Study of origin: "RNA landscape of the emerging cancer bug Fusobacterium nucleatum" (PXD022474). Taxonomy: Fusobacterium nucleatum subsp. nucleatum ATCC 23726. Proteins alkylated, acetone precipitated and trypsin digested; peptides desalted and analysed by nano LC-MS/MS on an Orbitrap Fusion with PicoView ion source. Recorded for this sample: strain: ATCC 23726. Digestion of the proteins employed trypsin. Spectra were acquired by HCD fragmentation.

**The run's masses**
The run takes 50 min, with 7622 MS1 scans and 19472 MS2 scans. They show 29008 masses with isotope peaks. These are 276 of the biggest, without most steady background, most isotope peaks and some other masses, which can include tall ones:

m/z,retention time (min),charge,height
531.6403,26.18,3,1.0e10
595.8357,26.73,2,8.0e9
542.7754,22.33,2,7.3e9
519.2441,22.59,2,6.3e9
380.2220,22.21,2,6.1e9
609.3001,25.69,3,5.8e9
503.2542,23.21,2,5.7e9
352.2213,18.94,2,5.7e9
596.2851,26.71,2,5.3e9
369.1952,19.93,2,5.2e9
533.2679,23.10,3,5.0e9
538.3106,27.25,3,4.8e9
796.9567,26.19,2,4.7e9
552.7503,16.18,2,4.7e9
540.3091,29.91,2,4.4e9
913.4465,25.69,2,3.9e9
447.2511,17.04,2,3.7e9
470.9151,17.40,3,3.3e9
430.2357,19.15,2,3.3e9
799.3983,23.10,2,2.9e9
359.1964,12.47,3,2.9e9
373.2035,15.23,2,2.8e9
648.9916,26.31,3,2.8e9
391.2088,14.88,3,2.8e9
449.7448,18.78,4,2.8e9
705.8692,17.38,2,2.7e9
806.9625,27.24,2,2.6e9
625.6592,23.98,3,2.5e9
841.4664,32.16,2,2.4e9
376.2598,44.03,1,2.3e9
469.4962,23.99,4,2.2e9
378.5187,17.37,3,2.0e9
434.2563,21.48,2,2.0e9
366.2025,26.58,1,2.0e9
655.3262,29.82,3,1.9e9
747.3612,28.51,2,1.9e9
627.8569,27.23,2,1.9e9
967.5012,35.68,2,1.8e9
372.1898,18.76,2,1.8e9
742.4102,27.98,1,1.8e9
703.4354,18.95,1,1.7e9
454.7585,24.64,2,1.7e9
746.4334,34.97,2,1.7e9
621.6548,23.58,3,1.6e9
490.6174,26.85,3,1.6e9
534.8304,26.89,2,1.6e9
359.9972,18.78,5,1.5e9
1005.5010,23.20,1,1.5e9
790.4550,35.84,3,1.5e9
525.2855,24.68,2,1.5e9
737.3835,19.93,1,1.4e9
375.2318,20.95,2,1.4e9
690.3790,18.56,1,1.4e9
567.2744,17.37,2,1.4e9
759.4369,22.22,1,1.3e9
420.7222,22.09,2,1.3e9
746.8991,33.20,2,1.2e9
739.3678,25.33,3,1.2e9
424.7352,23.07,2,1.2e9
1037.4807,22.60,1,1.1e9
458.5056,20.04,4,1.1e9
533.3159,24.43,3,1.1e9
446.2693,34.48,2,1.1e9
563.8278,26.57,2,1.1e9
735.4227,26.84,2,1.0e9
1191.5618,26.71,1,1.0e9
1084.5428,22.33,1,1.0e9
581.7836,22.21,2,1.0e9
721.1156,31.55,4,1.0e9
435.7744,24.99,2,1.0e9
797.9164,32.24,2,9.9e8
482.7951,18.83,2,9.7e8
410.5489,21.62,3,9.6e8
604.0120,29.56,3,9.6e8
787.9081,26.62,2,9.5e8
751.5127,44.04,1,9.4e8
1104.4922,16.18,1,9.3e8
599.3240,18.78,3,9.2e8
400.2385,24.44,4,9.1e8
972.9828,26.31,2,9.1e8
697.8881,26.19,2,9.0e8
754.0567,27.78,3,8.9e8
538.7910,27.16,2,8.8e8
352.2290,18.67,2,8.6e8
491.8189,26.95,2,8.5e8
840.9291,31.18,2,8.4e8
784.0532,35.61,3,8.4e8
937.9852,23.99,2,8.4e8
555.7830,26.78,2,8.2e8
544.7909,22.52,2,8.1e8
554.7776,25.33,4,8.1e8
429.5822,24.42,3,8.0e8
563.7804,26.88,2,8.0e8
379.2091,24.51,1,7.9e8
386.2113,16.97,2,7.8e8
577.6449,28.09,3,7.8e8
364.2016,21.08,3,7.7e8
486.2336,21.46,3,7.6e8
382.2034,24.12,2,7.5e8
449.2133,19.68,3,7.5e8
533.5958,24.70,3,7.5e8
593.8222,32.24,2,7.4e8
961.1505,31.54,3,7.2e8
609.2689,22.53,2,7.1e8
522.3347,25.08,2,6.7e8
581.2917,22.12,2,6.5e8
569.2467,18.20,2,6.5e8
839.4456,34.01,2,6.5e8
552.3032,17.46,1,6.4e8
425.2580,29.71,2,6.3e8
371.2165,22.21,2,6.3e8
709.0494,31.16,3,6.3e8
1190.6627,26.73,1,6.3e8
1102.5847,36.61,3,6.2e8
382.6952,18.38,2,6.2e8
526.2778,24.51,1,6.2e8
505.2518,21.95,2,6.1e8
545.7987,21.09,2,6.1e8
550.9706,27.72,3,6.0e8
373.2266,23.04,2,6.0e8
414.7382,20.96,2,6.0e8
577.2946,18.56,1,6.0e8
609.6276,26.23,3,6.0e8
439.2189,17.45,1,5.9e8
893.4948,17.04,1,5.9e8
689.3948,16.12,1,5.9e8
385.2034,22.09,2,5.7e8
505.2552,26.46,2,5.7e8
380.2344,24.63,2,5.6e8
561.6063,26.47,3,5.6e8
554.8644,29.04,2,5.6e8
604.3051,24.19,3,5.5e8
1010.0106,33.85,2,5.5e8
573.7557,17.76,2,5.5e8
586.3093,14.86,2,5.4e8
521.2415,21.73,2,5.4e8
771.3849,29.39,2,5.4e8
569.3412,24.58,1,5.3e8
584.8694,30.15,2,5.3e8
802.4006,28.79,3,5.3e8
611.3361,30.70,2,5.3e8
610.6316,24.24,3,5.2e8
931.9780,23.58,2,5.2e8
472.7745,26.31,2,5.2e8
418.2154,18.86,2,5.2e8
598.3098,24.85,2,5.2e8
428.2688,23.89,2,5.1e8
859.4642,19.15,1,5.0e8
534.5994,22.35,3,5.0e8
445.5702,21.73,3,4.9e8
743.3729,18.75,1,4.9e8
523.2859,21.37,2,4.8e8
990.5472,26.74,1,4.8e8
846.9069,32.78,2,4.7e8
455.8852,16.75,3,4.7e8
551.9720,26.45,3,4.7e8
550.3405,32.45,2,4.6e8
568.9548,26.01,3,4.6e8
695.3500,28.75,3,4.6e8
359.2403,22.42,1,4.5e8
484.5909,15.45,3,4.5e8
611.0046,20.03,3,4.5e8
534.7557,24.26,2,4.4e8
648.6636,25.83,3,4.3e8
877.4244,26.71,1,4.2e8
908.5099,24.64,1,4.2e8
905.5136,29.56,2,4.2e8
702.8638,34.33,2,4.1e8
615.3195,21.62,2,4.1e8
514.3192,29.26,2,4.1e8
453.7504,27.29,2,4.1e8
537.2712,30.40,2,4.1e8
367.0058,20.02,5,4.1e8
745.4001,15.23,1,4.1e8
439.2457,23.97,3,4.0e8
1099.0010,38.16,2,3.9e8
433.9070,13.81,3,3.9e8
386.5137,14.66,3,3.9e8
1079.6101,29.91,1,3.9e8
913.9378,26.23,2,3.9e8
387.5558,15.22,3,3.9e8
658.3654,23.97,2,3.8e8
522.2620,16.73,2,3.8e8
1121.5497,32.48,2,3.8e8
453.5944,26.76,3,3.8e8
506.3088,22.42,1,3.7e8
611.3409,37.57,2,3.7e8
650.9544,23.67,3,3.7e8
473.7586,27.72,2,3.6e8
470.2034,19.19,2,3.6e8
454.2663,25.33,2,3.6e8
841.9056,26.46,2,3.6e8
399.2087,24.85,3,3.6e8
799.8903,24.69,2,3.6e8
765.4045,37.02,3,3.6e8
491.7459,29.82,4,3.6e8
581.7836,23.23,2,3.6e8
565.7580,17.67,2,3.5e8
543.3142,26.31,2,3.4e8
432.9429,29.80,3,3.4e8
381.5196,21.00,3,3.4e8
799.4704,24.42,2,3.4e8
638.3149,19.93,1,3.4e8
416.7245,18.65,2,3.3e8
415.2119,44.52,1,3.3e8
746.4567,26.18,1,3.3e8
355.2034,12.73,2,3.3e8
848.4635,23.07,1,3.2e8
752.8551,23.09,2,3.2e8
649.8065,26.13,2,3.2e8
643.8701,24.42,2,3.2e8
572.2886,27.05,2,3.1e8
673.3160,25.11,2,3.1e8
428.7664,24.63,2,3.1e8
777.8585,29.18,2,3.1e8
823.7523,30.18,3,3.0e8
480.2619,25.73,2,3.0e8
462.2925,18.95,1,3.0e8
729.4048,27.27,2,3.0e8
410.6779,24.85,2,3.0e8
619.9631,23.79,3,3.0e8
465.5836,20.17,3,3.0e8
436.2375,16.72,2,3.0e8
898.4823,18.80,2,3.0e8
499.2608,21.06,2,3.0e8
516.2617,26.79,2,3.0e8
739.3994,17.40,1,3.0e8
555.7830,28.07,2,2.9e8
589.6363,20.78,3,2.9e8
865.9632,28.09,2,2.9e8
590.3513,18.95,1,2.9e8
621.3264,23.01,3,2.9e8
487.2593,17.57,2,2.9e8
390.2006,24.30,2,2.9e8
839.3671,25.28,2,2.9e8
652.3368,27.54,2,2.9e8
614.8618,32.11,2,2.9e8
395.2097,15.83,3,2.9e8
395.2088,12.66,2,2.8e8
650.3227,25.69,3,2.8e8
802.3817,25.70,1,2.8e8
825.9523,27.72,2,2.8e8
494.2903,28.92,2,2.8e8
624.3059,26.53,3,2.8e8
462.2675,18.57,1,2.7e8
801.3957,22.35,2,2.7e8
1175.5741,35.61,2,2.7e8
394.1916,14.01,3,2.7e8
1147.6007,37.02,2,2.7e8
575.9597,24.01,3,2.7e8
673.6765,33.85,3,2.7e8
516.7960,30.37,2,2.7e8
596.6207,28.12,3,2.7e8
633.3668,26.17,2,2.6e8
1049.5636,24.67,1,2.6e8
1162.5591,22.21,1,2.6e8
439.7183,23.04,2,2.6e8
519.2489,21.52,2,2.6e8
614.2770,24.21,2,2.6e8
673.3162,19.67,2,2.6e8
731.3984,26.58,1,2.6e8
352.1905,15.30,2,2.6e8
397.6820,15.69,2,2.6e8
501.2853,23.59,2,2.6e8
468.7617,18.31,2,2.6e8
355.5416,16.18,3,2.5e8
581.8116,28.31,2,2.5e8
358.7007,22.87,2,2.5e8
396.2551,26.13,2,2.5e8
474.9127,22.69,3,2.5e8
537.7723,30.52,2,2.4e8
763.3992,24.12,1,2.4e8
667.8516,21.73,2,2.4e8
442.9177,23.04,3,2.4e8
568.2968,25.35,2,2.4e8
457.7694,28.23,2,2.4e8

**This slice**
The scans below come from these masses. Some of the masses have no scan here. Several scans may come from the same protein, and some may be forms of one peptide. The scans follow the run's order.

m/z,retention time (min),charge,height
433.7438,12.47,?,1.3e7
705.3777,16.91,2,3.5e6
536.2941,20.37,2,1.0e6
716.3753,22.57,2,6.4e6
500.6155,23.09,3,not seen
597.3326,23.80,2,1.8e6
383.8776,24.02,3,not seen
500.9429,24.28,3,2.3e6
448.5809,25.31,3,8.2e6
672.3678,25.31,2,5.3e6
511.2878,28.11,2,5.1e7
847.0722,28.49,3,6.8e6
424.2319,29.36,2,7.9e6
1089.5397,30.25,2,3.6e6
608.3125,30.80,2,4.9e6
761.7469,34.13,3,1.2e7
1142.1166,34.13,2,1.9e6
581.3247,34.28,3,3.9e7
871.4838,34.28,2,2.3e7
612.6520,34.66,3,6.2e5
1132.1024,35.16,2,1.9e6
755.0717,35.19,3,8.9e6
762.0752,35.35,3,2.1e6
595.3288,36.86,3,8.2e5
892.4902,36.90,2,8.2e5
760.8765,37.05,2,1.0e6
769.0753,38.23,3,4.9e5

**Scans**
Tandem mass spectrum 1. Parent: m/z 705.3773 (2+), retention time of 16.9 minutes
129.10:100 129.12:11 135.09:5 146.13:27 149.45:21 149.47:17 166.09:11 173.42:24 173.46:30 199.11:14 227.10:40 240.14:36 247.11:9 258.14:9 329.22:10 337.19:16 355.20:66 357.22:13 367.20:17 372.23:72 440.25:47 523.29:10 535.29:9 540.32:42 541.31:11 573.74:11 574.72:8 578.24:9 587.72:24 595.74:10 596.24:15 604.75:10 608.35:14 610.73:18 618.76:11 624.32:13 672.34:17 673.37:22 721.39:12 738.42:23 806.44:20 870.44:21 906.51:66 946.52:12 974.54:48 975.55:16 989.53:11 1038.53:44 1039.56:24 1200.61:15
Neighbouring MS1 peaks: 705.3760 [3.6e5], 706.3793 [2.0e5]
Ion assignments: none
Likeliest peptide: unidentified

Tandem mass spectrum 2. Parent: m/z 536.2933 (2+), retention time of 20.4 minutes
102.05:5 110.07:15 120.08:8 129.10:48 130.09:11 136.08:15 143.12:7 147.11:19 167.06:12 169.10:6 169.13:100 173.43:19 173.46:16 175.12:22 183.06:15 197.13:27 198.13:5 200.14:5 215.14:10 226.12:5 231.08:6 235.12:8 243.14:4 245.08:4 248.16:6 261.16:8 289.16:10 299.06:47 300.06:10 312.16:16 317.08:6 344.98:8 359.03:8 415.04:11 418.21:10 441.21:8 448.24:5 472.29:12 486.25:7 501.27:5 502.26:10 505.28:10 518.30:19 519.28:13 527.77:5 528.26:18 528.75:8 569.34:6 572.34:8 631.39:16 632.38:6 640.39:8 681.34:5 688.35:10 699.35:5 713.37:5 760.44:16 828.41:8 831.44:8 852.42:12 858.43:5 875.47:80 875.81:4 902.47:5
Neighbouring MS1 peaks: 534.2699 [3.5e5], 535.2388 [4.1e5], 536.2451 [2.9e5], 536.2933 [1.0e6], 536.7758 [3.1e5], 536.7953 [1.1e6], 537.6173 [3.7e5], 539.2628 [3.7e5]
Ion assignments: 147.11 (y1 +K), 248.16 (y2 +T), 760.44 (y6), 875.47 (y7 +D), 197.13 (b2 +VP), 312.16 (b3 +D), 129.10 (y1-18), 130.09 (y1-17), 858.43 (y7-17), 169.13 (a2), 527.77 (parent-17^2), 102.05 (imm E)
Likeliest peptide: VPDLRNETK
Probability correct: 0.30
From: Glycosyltransferase RgtA/B/C/D-like domain-containing protein (HMPREF3221_01278, A0A133NV62), if the peptide is right

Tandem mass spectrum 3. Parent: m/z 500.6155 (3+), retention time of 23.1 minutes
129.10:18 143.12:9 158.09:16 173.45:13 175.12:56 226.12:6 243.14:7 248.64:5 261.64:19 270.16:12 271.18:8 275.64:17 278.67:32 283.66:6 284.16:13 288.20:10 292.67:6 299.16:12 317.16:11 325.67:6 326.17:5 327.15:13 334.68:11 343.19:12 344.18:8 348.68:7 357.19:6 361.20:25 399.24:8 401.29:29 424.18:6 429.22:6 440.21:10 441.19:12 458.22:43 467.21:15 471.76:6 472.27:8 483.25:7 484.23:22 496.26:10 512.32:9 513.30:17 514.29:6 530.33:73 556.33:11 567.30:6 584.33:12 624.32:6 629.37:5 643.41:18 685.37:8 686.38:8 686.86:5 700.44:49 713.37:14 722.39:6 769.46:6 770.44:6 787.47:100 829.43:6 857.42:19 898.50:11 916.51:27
Ion assignments: 175.12 (y1 +R), 288.20 (y2 +L), 401.29 (y3 +L), 530.33 (y4 +E), 643.41 (y5 +I), 700.44 (y6 +G), 787.47 (y7 +S), 916.51 (y8 +E), 399.24 (b3 +RKN), 513.30 (b4 +N), 584.33 (b5 +A), 292.67 (b5^2), 713.37 (b6 +E), 357.19 (b6^2), 857.42 (b8 +SG), 429.22 (b8^2), 158.09 (y1-17), 271.18 (y2-17), 512.32 (y4-18), 769.46 (y7-18), 770.44 (y7-17), 898.50 (y8-18), 496.26 (b4-17), 248.64 (b4-17^2), 567.30 (b5-17), 283.66 (b5-18^2), 284.16 (b5-17^2), 348.68 (b6-17^2), 556.33 (a5), 685.37 (a6), 829.43 (a8), 243.14 (internal IE)
Likeliest peptide: RKNNAESGIELLR
Probability correct: 0.99
From: Cell division protein FtsZ (ftsZ, D5RBA6)

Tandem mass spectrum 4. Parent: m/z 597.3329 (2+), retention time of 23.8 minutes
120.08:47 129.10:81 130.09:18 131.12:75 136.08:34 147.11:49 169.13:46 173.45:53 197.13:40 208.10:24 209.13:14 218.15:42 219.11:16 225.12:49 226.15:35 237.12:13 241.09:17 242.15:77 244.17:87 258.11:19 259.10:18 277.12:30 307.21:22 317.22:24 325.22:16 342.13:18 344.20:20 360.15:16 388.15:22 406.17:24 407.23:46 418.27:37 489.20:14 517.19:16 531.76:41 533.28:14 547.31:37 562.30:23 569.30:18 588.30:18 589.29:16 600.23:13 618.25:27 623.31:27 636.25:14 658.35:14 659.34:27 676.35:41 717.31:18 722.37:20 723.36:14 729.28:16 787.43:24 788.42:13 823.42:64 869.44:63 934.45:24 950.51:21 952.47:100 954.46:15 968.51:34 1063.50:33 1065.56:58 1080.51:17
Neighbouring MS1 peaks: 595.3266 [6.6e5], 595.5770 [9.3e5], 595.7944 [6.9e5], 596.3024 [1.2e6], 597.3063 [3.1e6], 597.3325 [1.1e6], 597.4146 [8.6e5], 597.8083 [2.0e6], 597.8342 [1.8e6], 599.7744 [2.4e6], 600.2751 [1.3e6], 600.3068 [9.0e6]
Ion assignments: 147.11 (y1 +K), 244.17 (y2 +P), 407.23 (y3 +Y), 623.31 (y5 +TD), 722.37 (y6 +V), 869.44 (y7 +F), 968.51 (y8 +V), 1065.56 (y9 +P), 533.28 (y9^2), 226.15 (b2 +KP), 325.22 (b3 +V), 787.43 (b7), 950.51 (b8 +Y), 129.10 (y1-18), 130.09 (y1-17), 209.13 (b2-17), 307.21 (b3-18), 344.20 (internal PVF), 659.34 (internal PVFVTD), 120.08 (imm F), 136.08 (imm Y)
Likeliest peptide: KPVFVTDYPK
Probability correct: 0.99
From: Asparagine--tRNA ligase (asnS, Q8RH70)
Likely co-fragmented peptide: IQEFEETVAK, charge 2, m/z 597.31; its peaks: 218.15 (y2), 242.15 (b2), 317.22 (y3), 418.27 (y4), 547.31 (y5), 676.35 (y6), 823.42 (y7), 1080.51 (y9)

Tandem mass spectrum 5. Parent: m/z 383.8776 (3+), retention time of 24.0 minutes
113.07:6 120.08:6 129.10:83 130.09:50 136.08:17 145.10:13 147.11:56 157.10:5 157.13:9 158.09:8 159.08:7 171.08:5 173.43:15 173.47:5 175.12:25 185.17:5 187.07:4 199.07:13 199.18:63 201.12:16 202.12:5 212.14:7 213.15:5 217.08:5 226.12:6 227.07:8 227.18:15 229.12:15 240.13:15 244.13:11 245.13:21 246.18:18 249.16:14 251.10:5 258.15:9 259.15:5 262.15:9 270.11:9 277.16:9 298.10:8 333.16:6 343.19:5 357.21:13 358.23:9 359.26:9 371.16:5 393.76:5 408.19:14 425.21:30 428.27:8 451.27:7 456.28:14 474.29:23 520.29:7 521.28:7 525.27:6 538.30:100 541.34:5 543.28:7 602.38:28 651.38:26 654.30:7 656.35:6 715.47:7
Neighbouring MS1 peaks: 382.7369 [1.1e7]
Ion assignments: 147.11 (y1 +K), 246.18 (y2 +V), 359.26 (y3 +L), 474.29 (y4 +D), 602.38 (y5 +K), 715.47 (y6 +I), 358.23 (y6^2), 393.76 (y7^2 +A), 451.27 (y8^2 +D), 129.10 (y1-18), 130.09 (y1-17), 456.28 (y4-18), 357.21 (internal IKD)
Likeliest peptide: M(ox)TDAIKDLVK
Probability correct: 0.99
From: Cell division protein FtsZ (ftsZ, D5RBA6)

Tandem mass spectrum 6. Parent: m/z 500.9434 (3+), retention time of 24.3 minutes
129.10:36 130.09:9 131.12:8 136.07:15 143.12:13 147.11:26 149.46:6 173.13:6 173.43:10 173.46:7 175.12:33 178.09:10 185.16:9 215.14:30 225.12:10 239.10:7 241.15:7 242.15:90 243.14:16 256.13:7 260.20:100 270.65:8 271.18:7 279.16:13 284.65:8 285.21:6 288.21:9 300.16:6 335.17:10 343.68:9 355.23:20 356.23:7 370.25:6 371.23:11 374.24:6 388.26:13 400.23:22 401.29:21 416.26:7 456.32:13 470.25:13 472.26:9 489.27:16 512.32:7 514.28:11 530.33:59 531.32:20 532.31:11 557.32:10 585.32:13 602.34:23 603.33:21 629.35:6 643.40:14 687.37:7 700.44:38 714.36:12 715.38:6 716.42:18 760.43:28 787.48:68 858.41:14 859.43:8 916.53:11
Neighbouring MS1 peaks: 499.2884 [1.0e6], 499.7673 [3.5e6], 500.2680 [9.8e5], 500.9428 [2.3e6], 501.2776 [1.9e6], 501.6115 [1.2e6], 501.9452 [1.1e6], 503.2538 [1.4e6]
Relative to scan 3, the neutral mass is about 0.98 Da heavier. The peaks in common include scan 3's y1, y2, y3, y4, y6, y7 and y8. Shifted by that mass: scan 3's b3 to 400.23, b4 to 514.28, b5 to 585.32, b6 to 714.36, b8 to 858.41.
Ion assignments: 175.12 (y1 +R), 288.21 (y2 +L), 401.29 (y3 +L), 530.33 (y4 +E), 700.44 (y6 +GI), 787.48 (y7 +S), 916.53 (y8 +E), 285.21 (b2 +RK), 400.23 (b3 +N(deam)), 514.28 (b4 +N), 585.32 (b5 +A), 714.36 (b6 +E), 858.41 (b8 +SG), 271.18 (y2-17), 512.32 (y4-18), 284.65 (b5-17^2), 557.32 (a5), 300.16 (internal GIE)
Likeliest peptide: RKN(deam)NAESGIELLR
Probability correct: 0.85
Other candidates: RKNN(deam)AESGIELLR 0.10
From: Cell division protein FtsZ (ftsZ, D5RBA6)

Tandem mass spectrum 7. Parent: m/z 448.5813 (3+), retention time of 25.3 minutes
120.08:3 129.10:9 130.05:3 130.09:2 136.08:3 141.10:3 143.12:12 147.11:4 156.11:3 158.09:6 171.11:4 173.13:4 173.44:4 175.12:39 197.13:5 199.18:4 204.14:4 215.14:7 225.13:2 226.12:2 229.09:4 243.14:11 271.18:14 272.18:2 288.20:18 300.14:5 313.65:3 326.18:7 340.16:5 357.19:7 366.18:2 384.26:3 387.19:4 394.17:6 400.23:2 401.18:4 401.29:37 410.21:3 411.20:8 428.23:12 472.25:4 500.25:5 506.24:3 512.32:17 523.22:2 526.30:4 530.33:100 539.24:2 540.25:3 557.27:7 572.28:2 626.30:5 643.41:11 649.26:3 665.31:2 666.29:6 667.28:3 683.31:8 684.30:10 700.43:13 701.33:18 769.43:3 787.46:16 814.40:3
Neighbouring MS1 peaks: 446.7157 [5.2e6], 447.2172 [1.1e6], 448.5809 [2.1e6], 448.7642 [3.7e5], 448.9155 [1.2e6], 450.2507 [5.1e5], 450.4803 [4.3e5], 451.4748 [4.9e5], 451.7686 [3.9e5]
Against scan 3, this peptide measures about 156.10 Da lighter. The peaks in common include that scan's y1, y2, y3, y4, y5, y6 and y7. Shifted by that mass: that scan's b4 to 357.19 (b3 here), b5 to 428.23 (b4 here), b6 to 557.27 (b5 here), b8 to 701.33 (b7 here).
Ion assignments: 175.12 (y1 +R), 288.20 (y2 +L), 401.29 (y3 +L), 530.33 (y4 +E), 643.41 (y5 +I), 700.43 (y6 +G), 787.46 (y7 +S), 357.19 (b3 +KNN), 428.23 (b4 +A), 557.27 (b5 +E), 701.33 (b7 +SG), 814.40 (b8 +I), 158.09 (y1-17), 271.18 (y2-17), 384.26 (y3-17), 512.32 (y4-18), 226.12 (b2-17), 340.16 (b3-17), 410.21 (b4-18), 411.20 (b4-17), 540.25 (b5-17), 626.30 (b6-18), 313.65 (b6-18^2), 683.31 (b7-18), 684.30 (b7-17), 400.23 (a4), 143.12 (internal GI-28), 171.11 (internal GI), 229.09 (internal NN)
Likeliest peptide: KNNAESGIELLR
Probability correct: 0.99
From: Cell division protein FtsZ (ftsZ, D5RBA6)

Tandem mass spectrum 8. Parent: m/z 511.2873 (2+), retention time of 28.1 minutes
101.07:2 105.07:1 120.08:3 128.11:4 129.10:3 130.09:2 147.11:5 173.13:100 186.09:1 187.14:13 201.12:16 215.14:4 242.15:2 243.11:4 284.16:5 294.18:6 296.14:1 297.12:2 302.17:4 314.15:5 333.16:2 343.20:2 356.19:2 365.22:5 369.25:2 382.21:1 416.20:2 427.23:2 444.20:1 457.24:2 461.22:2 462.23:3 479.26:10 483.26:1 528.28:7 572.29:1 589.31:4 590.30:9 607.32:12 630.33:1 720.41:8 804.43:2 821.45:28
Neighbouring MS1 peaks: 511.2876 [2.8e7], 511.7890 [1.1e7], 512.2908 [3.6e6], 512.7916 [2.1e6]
Ion assignments: 147.11 (y1 +K), 294.18 (y2 +F), 365.22 (y3 +A), 479.26 (y4 +N), 607.32 (y5 +Q), 720.41 (y6 +L), 821.45 (y7 +T), 201.12 (b2 +SI), 302.17 (b3 +T), 129.10 (y1-18), 130.09 (y1-17), 462.23 (y4-17), 590.30 (y5-17), 804.43 (y7-17), 284.16 (b3-18), 173.13 (a2), 186.09 (internal NA), 187.14 (internal IT-28), 215.14 (internal IT), 242.15 (internal LQ), 243.11 (internal QN), 314.15 (internal QNA), 333.16 (internal NAF), 343.20 (internal TLQ), 356.19 (internal LQN), 427.23 (internal LQNA), 457.24 (internal TLQN), 101.07 (imm Q), 120.08 (imm F)
Likeliest peptide: SITLQNAFK
Probability correct: 0.99
From: Cell division protein FtsZ (ftsZ, D5RBA6)

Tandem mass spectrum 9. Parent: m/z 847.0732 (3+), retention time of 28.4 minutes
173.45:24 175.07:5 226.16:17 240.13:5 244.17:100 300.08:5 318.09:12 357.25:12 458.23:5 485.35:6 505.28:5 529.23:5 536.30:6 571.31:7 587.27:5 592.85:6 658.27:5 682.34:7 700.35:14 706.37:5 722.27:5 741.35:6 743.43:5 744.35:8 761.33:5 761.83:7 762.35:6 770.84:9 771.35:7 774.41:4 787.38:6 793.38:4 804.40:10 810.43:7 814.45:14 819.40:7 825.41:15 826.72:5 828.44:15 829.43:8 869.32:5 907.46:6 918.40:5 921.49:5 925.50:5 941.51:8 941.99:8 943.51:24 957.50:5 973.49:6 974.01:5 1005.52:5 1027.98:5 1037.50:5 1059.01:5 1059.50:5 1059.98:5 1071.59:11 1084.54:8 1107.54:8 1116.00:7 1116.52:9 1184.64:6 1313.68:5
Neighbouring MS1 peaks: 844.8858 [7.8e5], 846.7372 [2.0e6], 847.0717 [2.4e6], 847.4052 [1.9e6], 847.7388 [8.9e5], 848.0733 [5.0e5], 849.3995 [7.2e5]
Ion assignments: none
Likeliest peptide: no reliable match

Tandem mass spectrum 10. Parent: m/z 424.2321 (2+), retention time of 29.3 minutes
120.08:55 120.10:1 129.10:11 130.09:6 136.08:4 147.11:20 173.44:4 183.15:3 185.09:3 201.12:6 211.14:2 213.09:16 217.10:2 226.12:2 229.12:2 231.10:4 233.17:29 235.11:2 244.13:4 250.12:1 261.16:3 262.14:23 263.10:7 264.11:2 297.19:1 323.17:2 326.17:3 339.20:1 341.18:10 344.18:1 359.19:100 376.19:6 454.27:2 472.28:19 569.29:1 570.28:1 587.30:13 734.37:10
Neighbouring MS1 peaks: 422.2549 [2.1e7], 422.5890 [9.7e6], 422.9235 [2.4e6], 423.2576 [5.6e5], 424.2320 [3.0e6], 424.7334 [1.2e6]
Ion assignments: 147.11 (y1 +K), 262.14 (y2 +D), 359.19 (y3 +P), 472.28 (y4 +L), 587.30 (y5 +D), 734.37 (y6 +F), 261.16 (b2 +LF), 376.19 (b3 +D), 129.10 (y1-18), 130.09 (y1-17), 244.13 (y2-18), 341.18 (y3-18), 454.27 (y4-18), 569.29 (y5-18), 570.28 (y5-17), 233.17 (a2), 183.15 (internal LP-28), 185.09 (internal PD-28), 201.12 (internal DL-28), 211.14 (internal LP), 213.09 (internal PD), 229.12 (internal DL), 235.11 (internal FD-28), 263.10 (internal FD), 326.17 (internal DLP), 120.08 (imm F)
Likeliest peptide: LFDLPDK
Probability correct: 0.99
From: Cell division protein FtsZ (ftsZ, D5RBA6)

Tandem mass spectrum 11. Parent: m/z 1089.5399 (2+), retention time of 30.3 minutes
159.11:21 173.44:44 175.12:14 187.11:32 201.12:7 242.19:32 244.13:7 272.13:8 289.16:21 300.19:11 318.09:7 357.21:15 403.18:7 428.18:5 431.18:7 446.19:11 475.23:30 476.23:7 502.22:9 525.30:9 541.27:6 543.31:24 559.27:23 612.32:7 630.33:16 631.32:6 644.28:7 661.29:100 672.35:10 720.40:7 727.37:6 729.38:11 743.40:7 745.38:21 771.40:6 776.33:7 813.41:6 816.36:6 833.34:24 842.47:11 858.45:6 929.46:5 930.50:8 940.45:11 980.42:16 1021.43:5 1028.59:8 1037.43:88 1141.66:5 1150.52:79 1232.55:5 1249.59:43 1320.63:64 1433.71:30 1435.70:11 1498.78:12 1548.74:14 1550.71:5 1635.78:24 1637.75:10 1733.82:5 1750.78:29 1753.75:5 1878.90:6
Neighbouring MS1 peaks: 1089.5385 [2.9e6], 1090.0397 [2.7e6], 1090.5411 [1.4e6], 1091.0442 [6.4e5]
Ion assignments: 175.12 (y1 +R), 289.16 (y2 +N), 475.23 (y4 +GE), 661.29 (y6 +GE), 776.33 (y7 +D), 833.34 (y8 +G), 980.42 (y9 +F), 1037.43 (y10 +G), 1150.52 (y11 +L), 1249.59 (y12 +V), 1320.63 (y13 +A), 1433.71 (y14 +I), 1548.74 (y15 +D), 1635.78 (y16 +S), 1750.78 (y17 +D), 1878.90 (y18 +K), 187.11 (b2 +SV), 300.19 (b3 +L), 543.31 (b5 +KD), 745.38 (b7 +SD), 858.45 (b8 +I), 1141.66 (b11 +AVL), 272.13 (y2-17), 644.28 (y6-17), 1232.55 (y12-17), 525.30 (b5-18), 727.37 (b7-18), 159.11 (a2), 244.13 (internal KD), 357.21 (internal LKD), 446.19 (internal KDSD)
Likeliest peptide: SVLKDSDIAVLGFGDGEGENR
Probability correct: 0.99
From: Cell division protein FtsZ (ftsZ, D5RBA6)

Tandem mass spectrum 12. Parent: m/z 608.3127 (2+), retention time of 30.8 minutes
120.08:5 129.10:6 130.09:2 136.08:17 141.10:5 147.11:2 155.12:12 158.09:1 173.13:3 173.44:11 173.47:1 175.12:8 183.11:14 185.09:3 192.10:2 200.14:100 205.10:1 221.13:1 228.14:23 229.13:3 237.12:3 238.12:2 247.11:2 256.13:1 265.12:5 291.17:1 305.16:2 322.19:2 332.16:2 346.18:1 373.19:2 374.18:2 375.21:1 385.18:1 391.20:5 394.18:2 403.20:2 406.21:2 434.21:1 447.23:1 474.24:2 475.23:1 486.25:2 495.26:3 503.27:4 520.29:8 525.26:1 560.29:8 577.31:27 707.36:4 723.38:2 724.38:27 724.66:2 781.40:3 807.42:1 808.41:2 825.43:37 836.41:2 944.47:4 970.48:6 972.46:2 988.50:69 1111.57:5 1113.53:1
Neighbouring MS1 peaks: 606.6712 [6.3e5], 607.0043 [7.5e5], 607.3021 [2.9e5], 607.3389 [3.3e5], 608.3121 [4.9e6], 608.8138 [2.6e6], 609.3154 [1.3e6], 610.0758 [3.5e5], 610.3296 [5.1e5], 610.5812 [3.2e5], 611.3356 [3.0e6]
Ion assignments: 175.12 (y1 +R), 322.19 (y2 +F), 520.29 (y4 +PT), 577.31 (y5 +G), 724.38 (y6 +F), 825.43 (y7 +T), 988.50 (y8 +Y), 228.14 (b2 +NI), 391.20 (b3 +Y), 158.09 (y1-17), 305.16 (y2-17), 406.21 (y3-17), 503.27 (y4-17), 560.29 (y5-17), 707.36 (y6-17), 807.42 (y7-18), 808.41 (y7-17), 970.48 (y8-18), 373.19 (b3-18), 474.24 (b4-18), 475.23 (b4-17), 200.14 (a2), 205.10 (internal FG), 237.12 (internal YT-28), 238.12 (internal GPT-18), 247.11 (internal YT-18), 256.13 (internal GPT), 265.12 (internal YT), 346.18 (internal PTF), 403.20 (internal TFGP), 120.08 (imm F), 136.08 (imm Y)
Likeliest peptide: NIYTFGPTFR
Probability correct: 0.99
From: a variant or close relative of Asparagine--tRNA ligase (asnS, Q8RH70)

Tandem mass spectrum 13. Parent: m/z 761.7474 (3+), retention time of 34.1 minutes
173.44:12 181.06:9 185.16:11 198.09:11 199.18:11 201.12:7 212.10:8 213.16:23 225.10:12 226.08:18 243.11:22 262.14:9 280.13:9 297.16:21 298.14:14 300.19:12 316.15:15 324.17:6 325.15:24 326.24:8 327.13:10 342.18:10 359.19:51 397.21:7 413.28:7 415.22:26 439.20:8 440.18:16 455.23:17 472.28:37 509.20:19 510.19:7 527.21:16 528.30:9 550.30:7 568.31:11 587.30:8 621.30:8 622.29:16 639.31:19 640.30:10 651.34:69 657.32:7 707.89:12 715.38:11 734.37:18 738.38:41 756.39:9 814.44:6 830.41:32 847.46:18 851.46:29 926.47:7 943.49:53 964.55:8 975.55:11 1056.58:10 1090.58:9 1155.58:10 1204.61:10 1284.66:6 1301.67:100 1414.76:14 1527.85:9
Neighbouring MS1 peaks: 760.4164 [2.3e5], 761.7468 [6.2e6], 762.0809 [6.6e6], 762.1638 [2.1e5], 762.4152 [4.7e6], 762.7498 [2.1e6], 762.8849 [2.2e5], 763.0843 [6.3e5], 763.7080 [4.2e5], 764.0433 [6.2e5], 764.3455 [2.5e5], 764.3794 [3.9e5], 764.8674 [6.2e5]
Against scan 10, this peptide measures about 1435.77 Da heavier. Shared peaks include that scan's y2, y3, y4, y5 and y6.
Ion assignments: 262.14 (y2 +DK), 359.19 (y3 +P), 472.28 (y4 +L), 587.30 (y5 +D), 734.37 (y6 +F), 847.46 (y7 +L), 975.55 (y8 +K), 1090.58 (y9 +D), 1204.61 (y10 +N), 1301.67 (y11 +P), 651.34 (y11^2), 1414.76 (y12 +I), 707.89 (y12^2), 1527.85 (y13 +I), 243.11 (b2 +QN), 342.18 (b3 +V), 657.32 (b6 +DSL), 756.39 (b7 +V), 1284.66 (y11-17), 225.10 (b2-18), 226.08 (b2-17), 324.17 (b3-18), 325.15 (b3-17), 439.20 (b4-18), 440.18 (b4-17), 527.21 (b5-17), 639.31 (b6-18), 738.38 (b7-18), 851.46 (b8-18), 964.55 (b9-18), 185.16 (internal LV-28), 201.12 (internal SL), 212.10 (internal PN), 213.16 (internal LV), 300.19 (internal SLV), 316.15 (internal DSL), 326.24 (internal LVI), 327.13 (internal PND), 413.28 (internal SLVI), 415.22 (internal VDSL), 455.23 (internal PNDK), 568.31 (internal PNDKL), 715.38 (internal PNDKLF)
Likeliest peptide: QNVDSLVIIPNDKLFDLPDK
Probability correct: 0.99
From: Cell division protein FtsZ (ftsZ, D5RBA6)

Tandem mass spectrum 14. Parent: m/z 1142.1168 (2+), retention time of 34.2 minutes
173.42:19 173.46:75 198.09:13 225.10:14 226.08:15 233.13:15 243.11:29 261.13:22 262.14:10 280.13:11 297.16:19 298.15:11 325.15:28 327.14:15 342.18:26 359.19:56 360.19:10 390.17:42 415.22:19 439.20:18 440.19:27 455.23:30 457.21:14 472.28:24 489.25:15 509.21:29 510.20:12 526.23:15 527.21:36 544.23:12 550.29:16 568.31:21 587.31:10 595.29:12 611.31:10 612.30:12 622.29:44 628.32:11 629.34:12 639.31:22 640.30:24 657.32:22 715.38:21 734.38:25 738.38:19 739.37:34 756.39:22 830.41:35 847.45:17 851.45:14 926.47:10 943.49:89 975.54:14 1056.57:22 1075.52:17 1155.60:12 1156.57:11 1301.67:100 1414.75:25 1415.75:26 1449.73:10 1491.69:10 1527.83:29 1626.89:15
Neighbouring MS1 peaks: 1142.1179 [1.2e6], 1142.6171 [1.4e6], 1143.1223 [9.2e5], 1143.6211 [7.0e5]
The same neutral mass as scan 13, at another charge and at about the same time. The peaks in common include scan 13's y4, y5, y6, y7, y8, y11, y12 and y13.
Ion assignments: 262.14 (y2 +DK), 359.19 (y3 +P), 472.28 (y4 +L), 587.31 (y5 +D), 734.38 (y6 +F), 847.45 (y7 +L), 975.54 (y8 +K), 1301.67 (y11 +PND), 1414.75 (y12 +I), 1527.83 (y13 +I), 1626.89 (y14 +V), 243.11 (b2 +QN), 342.18 (b3 +V), 457.21 (b4 +D), 544.23 (b5 +S), 657.32 (b6 +L), 756.39 (b7 +V), 225.10 (b2-18), 226.08 (b2-17), 325.15 (b3-17), 439.20 (b4-18), 526.23 (b5-18), 527.21 (b5-17), 639.31 (b6-18), 640.30 (b6-17), 738.38 (b7-18), 739.37 (b7-17), 851.45 (b8-18), 415.22 (internal VDSL), 568.31 (internal PNDKL), 715.38 (internal PNDKLF), 1415.75 (y12+i)
Likeliest peptide: QNVDSLVIIPNDKLFDLPDK
Probability correct: 0.99
From: Cell division protein FtsZ (ftsZ, D5RBA6)

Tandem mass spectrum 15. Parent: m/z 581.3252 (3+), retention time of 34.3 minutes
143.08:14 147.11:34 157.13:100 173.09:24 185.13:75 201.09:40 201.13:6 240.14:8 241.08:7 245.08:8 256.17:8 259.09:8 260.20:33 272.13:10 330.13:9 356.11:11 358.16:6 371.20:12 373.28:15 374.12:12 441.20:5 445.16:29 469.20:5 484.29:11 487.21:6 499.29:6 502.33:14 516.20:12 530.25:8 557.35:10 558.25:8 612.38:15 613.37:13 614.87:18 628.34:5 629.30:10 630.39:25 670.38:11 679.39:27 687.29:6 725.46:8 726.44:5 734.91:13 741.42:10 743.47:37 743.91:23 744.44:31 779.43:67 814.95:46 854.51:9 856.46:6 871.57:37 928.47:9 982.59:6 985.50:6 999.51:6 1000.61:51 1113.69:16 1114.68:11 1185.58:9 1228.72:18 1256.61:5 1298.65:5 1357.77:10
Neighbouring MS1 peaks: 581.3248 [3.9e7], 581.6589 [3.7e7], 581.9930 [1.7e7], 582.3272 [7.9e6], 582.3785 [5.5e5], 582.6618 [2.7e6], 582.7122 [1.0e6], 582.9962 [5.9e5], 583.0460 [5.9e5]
Ion assignments: 147.11 (y1 +K), 260.20 (y2 +L), 373.28 (y3 +L), 502.33 (y4 +E), 630.39 (y5 +Q), 743.47 (y6 +I), 871.57 (y7 +K), 1000.61 (y8 +E), 1113.69 (y9 +I), 557.35 (y9^2), 1228.72 (y10 +D), 614.87 (y10^2), 1357.77 (y11 +E), 679.39 (y11^2), 743.91 (y12^2 +E), 779.43 (y13^2 +A), 814.95 (y14^2 +A), 185.13 (b2 +LA), 256.17 (b3 +A), 999.51 (b9), 612.38 (y5-18), 613.37 (y5-17), 725.46 (y6-18), 726.44 (y6-17), 982.59 (y8-18), 670.38 (y11-18^2), 734.91 (y12-18^2), 157.13 (a2), 143.08 (internal AA), 173.09 (internal AE-28), 201.09 (internal AE), 241.08 (internal EE-18), 245.08 (internal ED), 259.09 (internal EE), 272.13 (internal AAE), 330.13 (internal AEE), 356.11 (internal EED-18), 358.16 (internal EDI), 374.12 (internal EED), 445.16 (internal AEED), 487.21 (internal EEDI), 499.29 (internal EKIQ)
Likeliest peptide: LAAEEDIEKIQELLK
Probability correct: 0.99
From: Cell division protein FtsZ (ftsZ, D5RBA6)

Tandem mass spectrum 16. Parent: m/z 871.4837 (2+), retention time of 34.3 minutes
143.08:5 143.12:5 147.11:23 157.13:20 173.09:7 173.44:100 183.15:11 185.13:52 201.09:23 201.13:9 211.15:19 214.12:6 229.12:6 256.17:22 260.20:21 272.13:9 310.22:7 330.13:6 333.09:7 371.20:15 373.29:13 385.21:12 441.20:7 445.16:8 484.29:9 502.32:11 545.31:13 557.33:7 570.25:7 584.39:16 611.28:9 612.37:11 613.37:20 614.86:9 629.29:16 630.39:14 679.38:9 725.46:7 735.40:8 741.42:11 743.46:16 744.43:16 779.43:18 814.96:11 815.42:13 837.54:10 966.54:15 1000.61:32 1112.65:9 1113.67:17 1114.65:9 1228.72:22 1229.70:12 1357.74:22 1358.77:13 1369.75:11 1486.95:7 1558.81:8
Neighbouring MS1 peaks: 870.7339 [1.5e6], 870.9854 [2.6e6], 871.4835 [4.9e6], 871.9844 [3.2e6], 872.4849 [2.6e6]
Same neutral mass as scan 15, at another charge and at about the same time. Shared peaks include scan 15's y8, y9, y10, y10^2, y11, y11^2, y13^2 and y14^2.
Ion assignments: 147.11 (y1 +K), 260.20 (y2 +L), 373.29 (y3 +L), 502.32 (y4 +E), 630.39 (y5 +Q), 743.46 (y6 +I), 1000.61 (y8 +EK), 1113.67 (y9 +I), 1228.72 (y10 +D), 614.86 (y10^2), 1357.74 (y11 +E), 679.38 (y11^2), 779.43 (y13^2 +AE), 814.96 (y14^2 +A), 185.13 (b2 +LA), 256.17 (b3 +A), 385.21 (b4 +E), 629.29 (b6 +ED), 612.37 (y5-18), 613.37 (y5-17), 725.46 (y6-18), 735.40 (y12-17^2), 611.28 (b6-18), 157.13 (a2), 143.08 (internal AA), 173.09 (internal AE-28), 201.09 (internal AE), 272.13 (internal AAE), 330.13 (internal AEE), 445.16 (internal AEED)
Likeliest peptide: LAAEEDIEKIQELLK
Probability correct: 0.99
From: Cell division protein FtsZ (ftsZ, D5RBA6)

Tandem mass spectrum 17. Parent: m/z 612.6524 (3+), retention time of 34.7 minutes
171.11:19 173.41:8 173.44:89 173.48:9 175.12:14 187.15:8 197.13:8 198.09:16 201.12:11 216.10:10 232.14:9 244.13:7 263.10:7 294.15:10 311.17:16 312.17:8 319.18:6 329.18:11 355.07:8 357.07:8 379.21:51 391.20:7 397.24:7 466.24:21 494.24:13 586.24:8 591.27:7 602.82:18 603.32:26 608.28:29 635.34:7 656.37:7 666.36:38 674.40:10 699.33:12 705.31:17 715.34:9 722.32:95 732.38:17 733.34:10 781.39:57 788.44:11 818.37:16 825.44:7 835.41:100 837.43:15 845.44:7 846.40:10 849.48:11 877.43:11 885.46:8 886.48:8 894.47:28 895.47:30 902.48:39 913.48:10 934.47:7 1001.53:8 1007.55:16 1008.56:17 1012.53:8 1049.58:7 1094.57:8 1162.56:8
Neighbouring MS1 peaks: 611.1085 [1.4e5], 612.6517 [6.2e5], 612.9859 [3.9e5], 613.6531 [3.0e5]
Ion assignments: 175.12 (y1 +R), 232.14 (y2 +G), 379.21 (y3 +F), 494.24 (y4 +D), 608.28 (y5 +N), 722.32 (y6 +N), 835.41 (y7 +L), 934.47 (y8 +V), 1162.56 (y10 +NN), 171.11 (b2 +GL), 674.40 (b6), 788.44 (b7 +N), 902.48 (b8 +N), 1001.53 (b9 +V), 705.31 (y6-17), 818.37 (y7-17), 656.37 (b6-18), 329.18 (b6-17^2), 885.46 (b8-17), 244.13 (internal DK), 263.10 (internal FD)
Likeliest peptide: GLFDKLNNVLNNDFGR
Probability correct: 0.99
From: Asparagine--tRNA ligase (asnS, Q8RH70)
Likely co-fragmented peptide: QSIIDSIFSGR, charge 2, m/z 611.83; its peaks: 216.10 (b2), 466.24 (y4), 666.36 (y6), 781.39 (y7), 894.47 (y8), 1007.55 (y9)

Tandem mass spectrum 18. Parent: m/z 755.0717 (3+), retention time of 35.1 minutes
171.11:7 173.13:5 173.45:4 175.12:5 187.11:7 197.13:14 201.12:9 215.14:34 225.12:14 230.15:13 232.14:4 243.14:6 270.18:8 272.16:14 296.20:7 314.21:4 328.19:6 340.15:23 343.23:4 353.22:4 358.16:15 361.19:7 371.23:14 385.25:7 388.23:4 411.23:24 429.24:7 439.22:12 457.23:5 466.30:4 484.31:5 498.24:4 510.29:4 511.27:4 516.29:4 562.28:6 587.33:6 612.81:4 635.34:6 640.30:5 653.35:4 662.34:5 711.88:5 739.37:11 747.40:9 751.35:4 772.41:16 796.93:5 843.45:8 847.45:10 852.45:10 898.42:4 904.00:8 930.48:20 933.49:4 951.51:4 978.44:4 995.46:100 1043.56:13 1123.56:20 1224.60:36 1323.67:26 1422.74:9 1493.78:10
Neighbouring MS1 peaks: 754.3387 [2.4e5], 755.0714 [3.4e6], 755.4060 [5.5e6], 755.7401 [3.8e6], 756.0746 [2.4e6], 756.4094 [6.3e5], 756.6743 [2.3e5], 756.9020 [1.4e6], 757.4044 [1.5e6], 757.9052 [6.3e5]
Ion assignments: 175.12 (y1 +R), 361.19 (y3 +GE), 751.35 (y6 +NFE), 898.42 (y7 +F), 995.46 (y8 +P), 498.24 (y8^2), 1123.56 (y9 +K), 562.28 (y9^2), 1224.60 (y10 +T), 612.81 (y10^2), 1323.67 (y11 +V), 662.34 (y11^2), 1422.74 (y12 +V), 711.88 (y12^2), 1493.78 (y13 +A), 747.40 (y13^2), 796.93 (y14^2 +V), 847.45 (y15^2 +T), 904.00 (y16^2 +L), 243.14 (b2 +EL), 358.16 (b3 +D), 457.23 (b4 +V), 978.44 (y8-17), 225.12 (b2-18), 340.15 (b3-18), 439.22 (b4-18), 653.35 (b6-18), 215.14 (a2), 429.24 (a4), 171.11 (internal VA), 173.13 (internal TV-28), 201.12 (internal TV), 230.15 (internal TK), 270.18 (internal VAV), 272.16 (internal TVA), 296.20 (internal VLT-18), 314.21 (internal VLT), 328.19 (internal LDV), 371.23 (internal TVAV), 385.25 (internal LTVA)
Likeliest peptide: ELDVLTVAVVTKPFNFEGER
Probability correct: 0.99
From: Cell division protein FtsZ (ftsZ, D5RBA6)

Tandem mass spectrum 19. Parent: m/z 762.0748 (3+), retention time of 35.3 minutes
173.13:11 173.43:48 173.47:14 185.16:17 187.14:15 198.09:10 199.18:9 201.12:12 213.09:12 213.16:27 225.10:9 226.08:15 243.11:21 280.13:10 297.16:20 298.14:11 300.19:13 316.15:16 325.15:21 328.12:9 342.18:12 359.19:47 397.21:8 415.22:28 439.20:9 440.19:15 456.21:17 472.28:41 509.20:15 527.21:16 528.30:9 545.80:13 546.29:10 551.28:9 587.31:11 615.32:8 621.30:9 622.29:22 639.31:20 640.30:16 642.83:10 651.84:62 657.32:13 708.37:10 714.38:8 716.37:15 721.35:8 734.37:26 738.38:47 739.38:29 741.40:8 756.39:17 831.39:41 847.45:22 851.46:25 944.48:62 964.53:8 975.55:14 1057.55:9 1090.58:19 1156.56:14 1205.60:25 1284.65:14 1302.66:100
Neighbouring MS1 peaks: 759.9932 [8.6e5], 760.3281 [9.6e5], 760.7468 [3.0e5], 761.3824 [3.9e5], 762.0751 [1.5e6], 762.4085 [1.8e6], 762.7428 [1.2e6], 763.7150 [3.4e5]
Relative to scan 13, this peptide measures about 0.98 Da heavier. Recurring here: that scan's b7, y3, y4, y5, y6, y7, y8 and y9. Moved by the same mass, divided by the ion's charge: that scan's y10 to 1205.60, y11 to 1302.66, y11^2 to 651.84, y12^2 to 708.37.
Ion assignments: 359.19 (y3 +PDK), 472.28 (y4 +L), 587.31 (y5 +D), 734.37 (y6 +F), 847.45 (y7 +L), 975.55 (y8 +K), 1090.58 (y9 +D), 545.80 (y9^2), 1205.60 (y10 +N(deam)), 1302.66 (y11 +P), 651.84 (y11^2), 708.37 (y12^2 +I), 243.11 (b2 +QN), 342.18 (b3 +V), 657.32 (b6 +DSL), 756.39 (b7 +V), 716.37 (y6-18), 415.22 (y7-18^2), 1284.65 (y11-18), 642.83 (y11-18^2), 225.10 (b2-18), 226.08 (b2-17), 325.15 (b3-17), 527.21 (b5-17), 639.31 (b6-18), 640.30 (b6-17), 738.38 (b7-18), 851.46 (b8-18), 964.53 (b9-18), 173.13 (internal SL-28), 185.16 (internal LV-28), 201.12 (internal SL), 213.09 (internal PN(deam)), 213.16 (internal LV), 300.19 (internal SLV), 316.15 (internal DSL), 328.12 (internal PN(deam)D), 456.21 (internal PN(deam)DK)
Likeliest peptide: QNVDSLVIIPN(deam)DKLFDLPDK
Probability correct: 0.99
From: Cell division protein FtsZ (ftsZ, D5RBA6)

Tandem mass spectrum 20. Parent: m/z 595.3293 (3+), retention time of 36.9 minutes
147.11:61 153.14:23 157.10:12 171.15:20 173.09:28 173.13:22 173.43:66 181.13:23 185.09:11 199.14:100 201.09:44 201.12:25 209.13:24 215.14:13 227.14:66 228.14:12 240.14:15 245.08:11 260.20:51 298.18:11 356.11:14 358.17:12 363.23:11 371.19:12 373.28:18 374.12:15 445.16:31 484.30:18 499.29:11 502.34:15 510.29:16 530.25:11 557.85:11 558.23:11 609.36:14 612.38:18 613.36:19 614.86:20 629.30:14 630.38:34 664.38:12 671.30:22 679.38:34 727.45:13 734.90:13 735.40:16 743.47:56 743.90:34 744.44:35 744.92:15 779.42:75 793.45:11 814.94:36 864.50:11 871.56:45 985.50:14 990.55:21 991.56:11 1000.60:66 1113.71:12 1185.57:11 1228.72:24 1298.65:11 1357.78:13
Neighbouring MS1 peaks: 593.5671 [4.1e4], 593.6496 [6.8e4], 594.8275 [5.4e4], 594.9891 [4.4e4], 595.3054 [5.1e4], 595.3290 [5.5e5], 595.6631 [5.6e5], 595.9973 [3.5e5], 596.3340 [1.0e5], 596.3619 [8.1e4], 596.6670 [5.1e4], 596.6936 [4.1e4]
Against scan 15, the neutral mass is about 42.01 Da heavier. The peaks in common include scan 15's y9, y10, y10^2, y11, y11^2, y12^2, y13^2 and y14^2. Shifted by that mass: that scan's b2 to 227.14, b3 to 298.18.
Ion assignments: 147.11 (y1 +K), 260.20 (y2 +L), 373.28 (y3 +L), 630.38 (y5 +QE), 743.47 (y6 +I), 871.56 (y7 +K), 1000.60 (y8 +E), 1113.71 (y9 +I), 1228.72 (y10 +D), 614.86 (y10^2), 1357.78 (y11 +E), 679.38 (y11^2), 743.90 (y12^2 +E), 779.42 (y13^2 +A), 814.94 (y14^2 +A), 227.14 (b2 +(ac)-LA), 298.18 (b3 +A), 671.30 (b6 +EED), 612.38 (y5-18), 613.36 (y5-17), 363.23 (y6-18^2), 734.90 (y12-18^2), 735.40 (y12-17^2), 209.13 (b2-18), 199.14 (a2), 173.09 (internal AE-28), 201.09 (internal AE), 245.08 (internal ED), 356.11 (internal EED-18), 371.19 (internal IQE), 374.12 (internal EED), 445.16 (internal AEED), 499.29 (internal EKIQ)
Likeliest peptide: (ac)-LAAEEDIEKIQELLK
Probability correct: 0.80
From: Cell division protein FtsZ (ftsZ, D5RBA6), if the peptide is right

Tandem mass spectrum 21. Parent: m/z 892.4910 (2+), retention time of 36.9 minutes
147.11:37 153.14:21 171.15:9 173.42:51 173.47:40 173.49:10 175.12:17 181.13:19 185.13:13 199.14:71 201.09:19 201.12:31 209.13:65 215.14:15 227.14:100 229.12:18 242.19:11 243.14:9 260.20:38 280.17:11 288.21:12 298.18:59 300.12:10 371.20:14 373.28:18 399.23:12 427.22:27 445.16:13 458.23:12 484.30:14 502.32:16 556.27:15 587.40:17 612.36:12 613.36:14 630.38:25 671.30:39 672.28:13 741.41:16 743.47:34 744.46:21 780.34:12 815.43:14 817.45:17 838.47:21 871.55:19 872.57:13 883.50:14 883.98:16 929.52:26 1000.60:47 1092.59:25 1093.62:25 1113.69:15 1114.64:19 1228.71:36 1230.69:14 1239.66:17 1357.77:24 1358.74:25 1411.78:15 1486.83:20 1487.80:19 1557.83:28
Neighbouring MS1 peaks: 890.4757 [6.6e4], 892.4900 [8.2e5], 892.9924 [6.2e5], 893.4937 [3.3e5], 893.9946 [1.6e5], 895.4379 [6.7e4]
Relative to scan 15, this peptide measures about 42.01 Da heavier. The peaks in common include scan 15's y4, y5, y6, y7, y8, y9, y10 and y11. Shifted by that mass: that scan's b2 to 227.14, b3 to 298.18.
Ion assignments: 147.11 (y1 +K), 260.20 (y2 +L), 373.28 (y3 +L), 502.32 (y4 +E), 630.38 (y5 +Q), 743.47 (y6 +I), 871.55 (y7 +K), 1000.60 (y8 +E), 1113.69 (y9 +I), 1228.71 (y10 +D), 1357.77 (y11 +E), 1486.83 (y12 +E), 1557.83 (y13 +A), 227.14 (b2 +(ac)-LA), 298.18 (b3 +A), 427.22 (b4 +E), 556.27 (b5 +E), 671.30 (b6 +D), 484.30 (y4-18), 612.36 (y5-18), 613.36 (y5-17), 209.13 (b2-18), 280.17 (b3-18), 199.14 (a2), 883.50 (parent-18^2), 883.98 (parent-17^2), 201.09 (internal AE), 201.12 (internal DI-28), 215.14 (internal IE-28), 229.12 (internal DI), 243.14 (internal IE), 371.20 (internal IQE), 445.16 (internal AEED)
Likeliest peptide: (ac)-LAAEEDIEKIQELLK
Probability correct: 0.90
From: Cell division protein FtsZ (ftsZ, D5RBA6)

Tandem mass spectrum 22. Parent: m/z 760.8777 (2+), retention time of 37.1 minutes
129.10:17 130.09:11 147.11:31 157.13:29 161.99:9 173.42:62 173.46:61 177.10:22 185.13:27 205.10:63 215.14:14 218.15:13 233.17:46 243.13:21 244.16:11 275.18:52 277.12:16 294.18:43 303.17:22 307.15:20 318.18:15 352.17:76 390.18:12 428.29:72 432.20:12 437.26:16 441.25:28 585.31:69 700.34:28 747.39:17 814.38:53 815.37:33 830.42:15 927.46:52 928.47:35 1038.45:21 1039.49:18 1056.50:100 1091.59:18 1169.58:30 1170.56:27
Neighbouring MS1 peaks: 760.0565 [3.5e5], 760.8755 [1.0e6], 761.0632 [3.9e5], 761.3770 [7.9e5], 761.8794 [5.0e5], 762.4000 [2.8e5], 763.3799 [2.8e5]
Ion assignments: 147.11 (y1 +K), 294.18 (y2 +F), 441.25 (y3 +F), 585.31 (y5 +GS), 700.34 (y6 +D), 814.38 (y7 +N), 927.46 (y8 +L), 1056.50 (y9 +E), 1169.58 (y10 +I), 205.10 (b2 +FG), 352.17 (b3 +F), 129.10 (y1-18), 130.09 (y1-17), 1039.49 (y9-17), 177.10 (a2), 215.14 (internal IE-28), 243.13 (internal IE), 318.18 (internal GFI)
Likeliest peptide: FGFIELNDGSFFK
Probability correct: 0.99
From: Asparagine--tRNA ligase (asnS, Q8RH70)

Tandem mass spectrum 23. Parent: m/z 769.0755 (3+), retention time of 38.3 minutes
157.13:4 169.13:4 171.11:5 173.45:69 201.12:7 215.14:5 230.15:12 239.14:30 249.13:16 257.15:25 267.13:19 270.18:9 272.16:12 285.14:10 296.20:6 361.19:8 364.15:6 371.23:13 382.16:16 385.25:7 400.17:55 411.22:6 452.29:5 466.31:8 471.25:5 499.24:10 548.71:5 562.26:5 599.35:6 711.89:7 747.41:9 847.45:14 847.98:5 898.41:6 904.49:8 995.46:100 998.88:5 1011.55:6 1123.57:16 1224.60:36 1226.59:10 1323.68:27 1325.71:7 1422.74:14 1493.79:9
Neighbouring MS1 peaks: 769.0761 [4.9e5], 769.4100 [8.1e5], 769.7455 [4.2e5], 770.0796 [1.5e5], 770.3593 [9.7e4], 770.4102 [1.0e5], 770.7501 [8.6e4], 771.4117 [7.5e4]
Relative to scan 18, the neutral mass is about 42.01 Da heavier. Recurring here: scan 18's y7, y8, y9, y10, y11, y12, y13 and y15^2. Shifted by that mass: that scan's b2 to 285.14, b3 to 400.17, b4 to 499.24.
Ion assignments: 361.19 (y3 +GER), 898.41 (y7), 995.46 (y8 +P), 1123.57 (y9 +K), 1224.60 (y10 +T), 1323.68 (y11 +V), 1422.74 (y12 +V), 1493.79 (y13 +A), 847.45 (y15^2 +TV), 285.14 (b2 +(ac)-EL), 400.17 (b3 +D), 499.24 (b4 +V), 267.13 (b2-18), 382.16 (b3-18), 257.15 (a2), 471.25 (a4), 171.11 (internal VA), 201.12 (internal TV), 215.14 (internal LT), 230.15 (internal TK), 270.18 (internal VAV), 272.16 (internal TVA), 371.23 (internal TVAV)
Likeliest peptide: (ac)-ELDVLTVAVVTKPFNFEGER
Probability correct: 0.75
From: Cell division protein FtsZ (ftsZ, D5RBA6), if the peptide is right

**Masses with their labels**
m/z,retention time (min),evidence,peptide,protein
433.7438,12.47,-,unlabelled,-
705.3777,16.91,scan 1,unlabelled,-
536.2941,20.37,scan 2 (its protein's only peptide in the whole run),VPDLRNETK (only a guess),"Glycosyltransferase RgtA/B/C/D-like domain-containing protein (A0A133NV62), if the peptide is right (rests on one peptide)"
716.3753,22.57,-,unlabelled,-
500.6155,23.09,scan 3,RKNNAESGIELLR,ftsZ
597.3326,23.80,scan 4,KPVFVTDYPK,asnS
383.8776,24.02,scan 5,M(ox)TDAIKDLVK,ftsZ
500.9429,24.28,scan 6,RKN(deam)NAESGIELLR (site uncertain),ftsZ
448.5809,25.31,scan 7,KNNAESGIELLR,ftsZ
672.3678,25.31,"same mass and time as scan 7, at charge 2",KNNAESGIELLR,ftsZ
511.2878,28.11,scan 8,SITLQNAFK,ftsZ
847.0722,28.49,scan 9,unlabelled,-
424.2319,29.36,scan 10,LFDLPDK,ftsZ
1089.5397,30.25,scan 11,SVLKDSDIAVLGFGDGEGENR,ftsZ
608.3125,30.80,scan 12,NIYTFGPTFR,a variant or close relative of asnS
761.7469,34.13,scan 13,QNVDSLVIIPNDKLFDLPDK,ftsZ
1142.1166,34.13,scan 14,QNVDSLVIIPNDKLFDLPDK,ftsZ
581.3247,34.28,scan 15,LAAEEDIEKIQELLK,ftsZ
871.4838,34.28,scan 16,LAAEEDIEKIQELLK,ftsZ
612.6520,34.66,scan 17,GLFDKLNNVLNNDFGR,asnS
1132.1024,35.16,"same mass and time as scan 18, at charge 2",ELDVLTVAVVTKPFNFEGER,ftsZ
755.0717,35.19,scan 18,ELDVLTVAVVTKPFNFEGER,ftsZ
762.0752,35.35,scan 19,QNVDSLVIIPN(deam)DKLFDLPDK,ftsZ
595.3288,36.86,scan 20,(ac)-LAAEEDIEKIQELLK (uncertain),"ftsZ, if the peptide is right"
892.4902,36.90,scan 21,(ac)-LAAEEDIEKIQELLK,ftsZ
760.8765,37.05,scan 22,FGFIELNDGSFFK,asnS
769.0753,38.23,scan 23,(ac)-ELDVLTVAVVTKPFNFEGER (uncertain),"ftsZ, if the peptide is right"

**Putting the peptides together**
- Scans 3, 5, 6, 7, 8, 10, 11, 13, 14, 15, 16, 18, 19 and 21: 9 peptides of Cell division protein FtsZ (ftsZ, D5RBA6). These scans cover residues 1-10, 77-91, 120-181 and 213-233 of its 360 residues. Scans 20 and 23 may belong here too.
- Scans 4, 12, 17 and 22: 4 peptides of Asparagine--tRNA ligase (asnS, Q8RH70) or of its close relatives.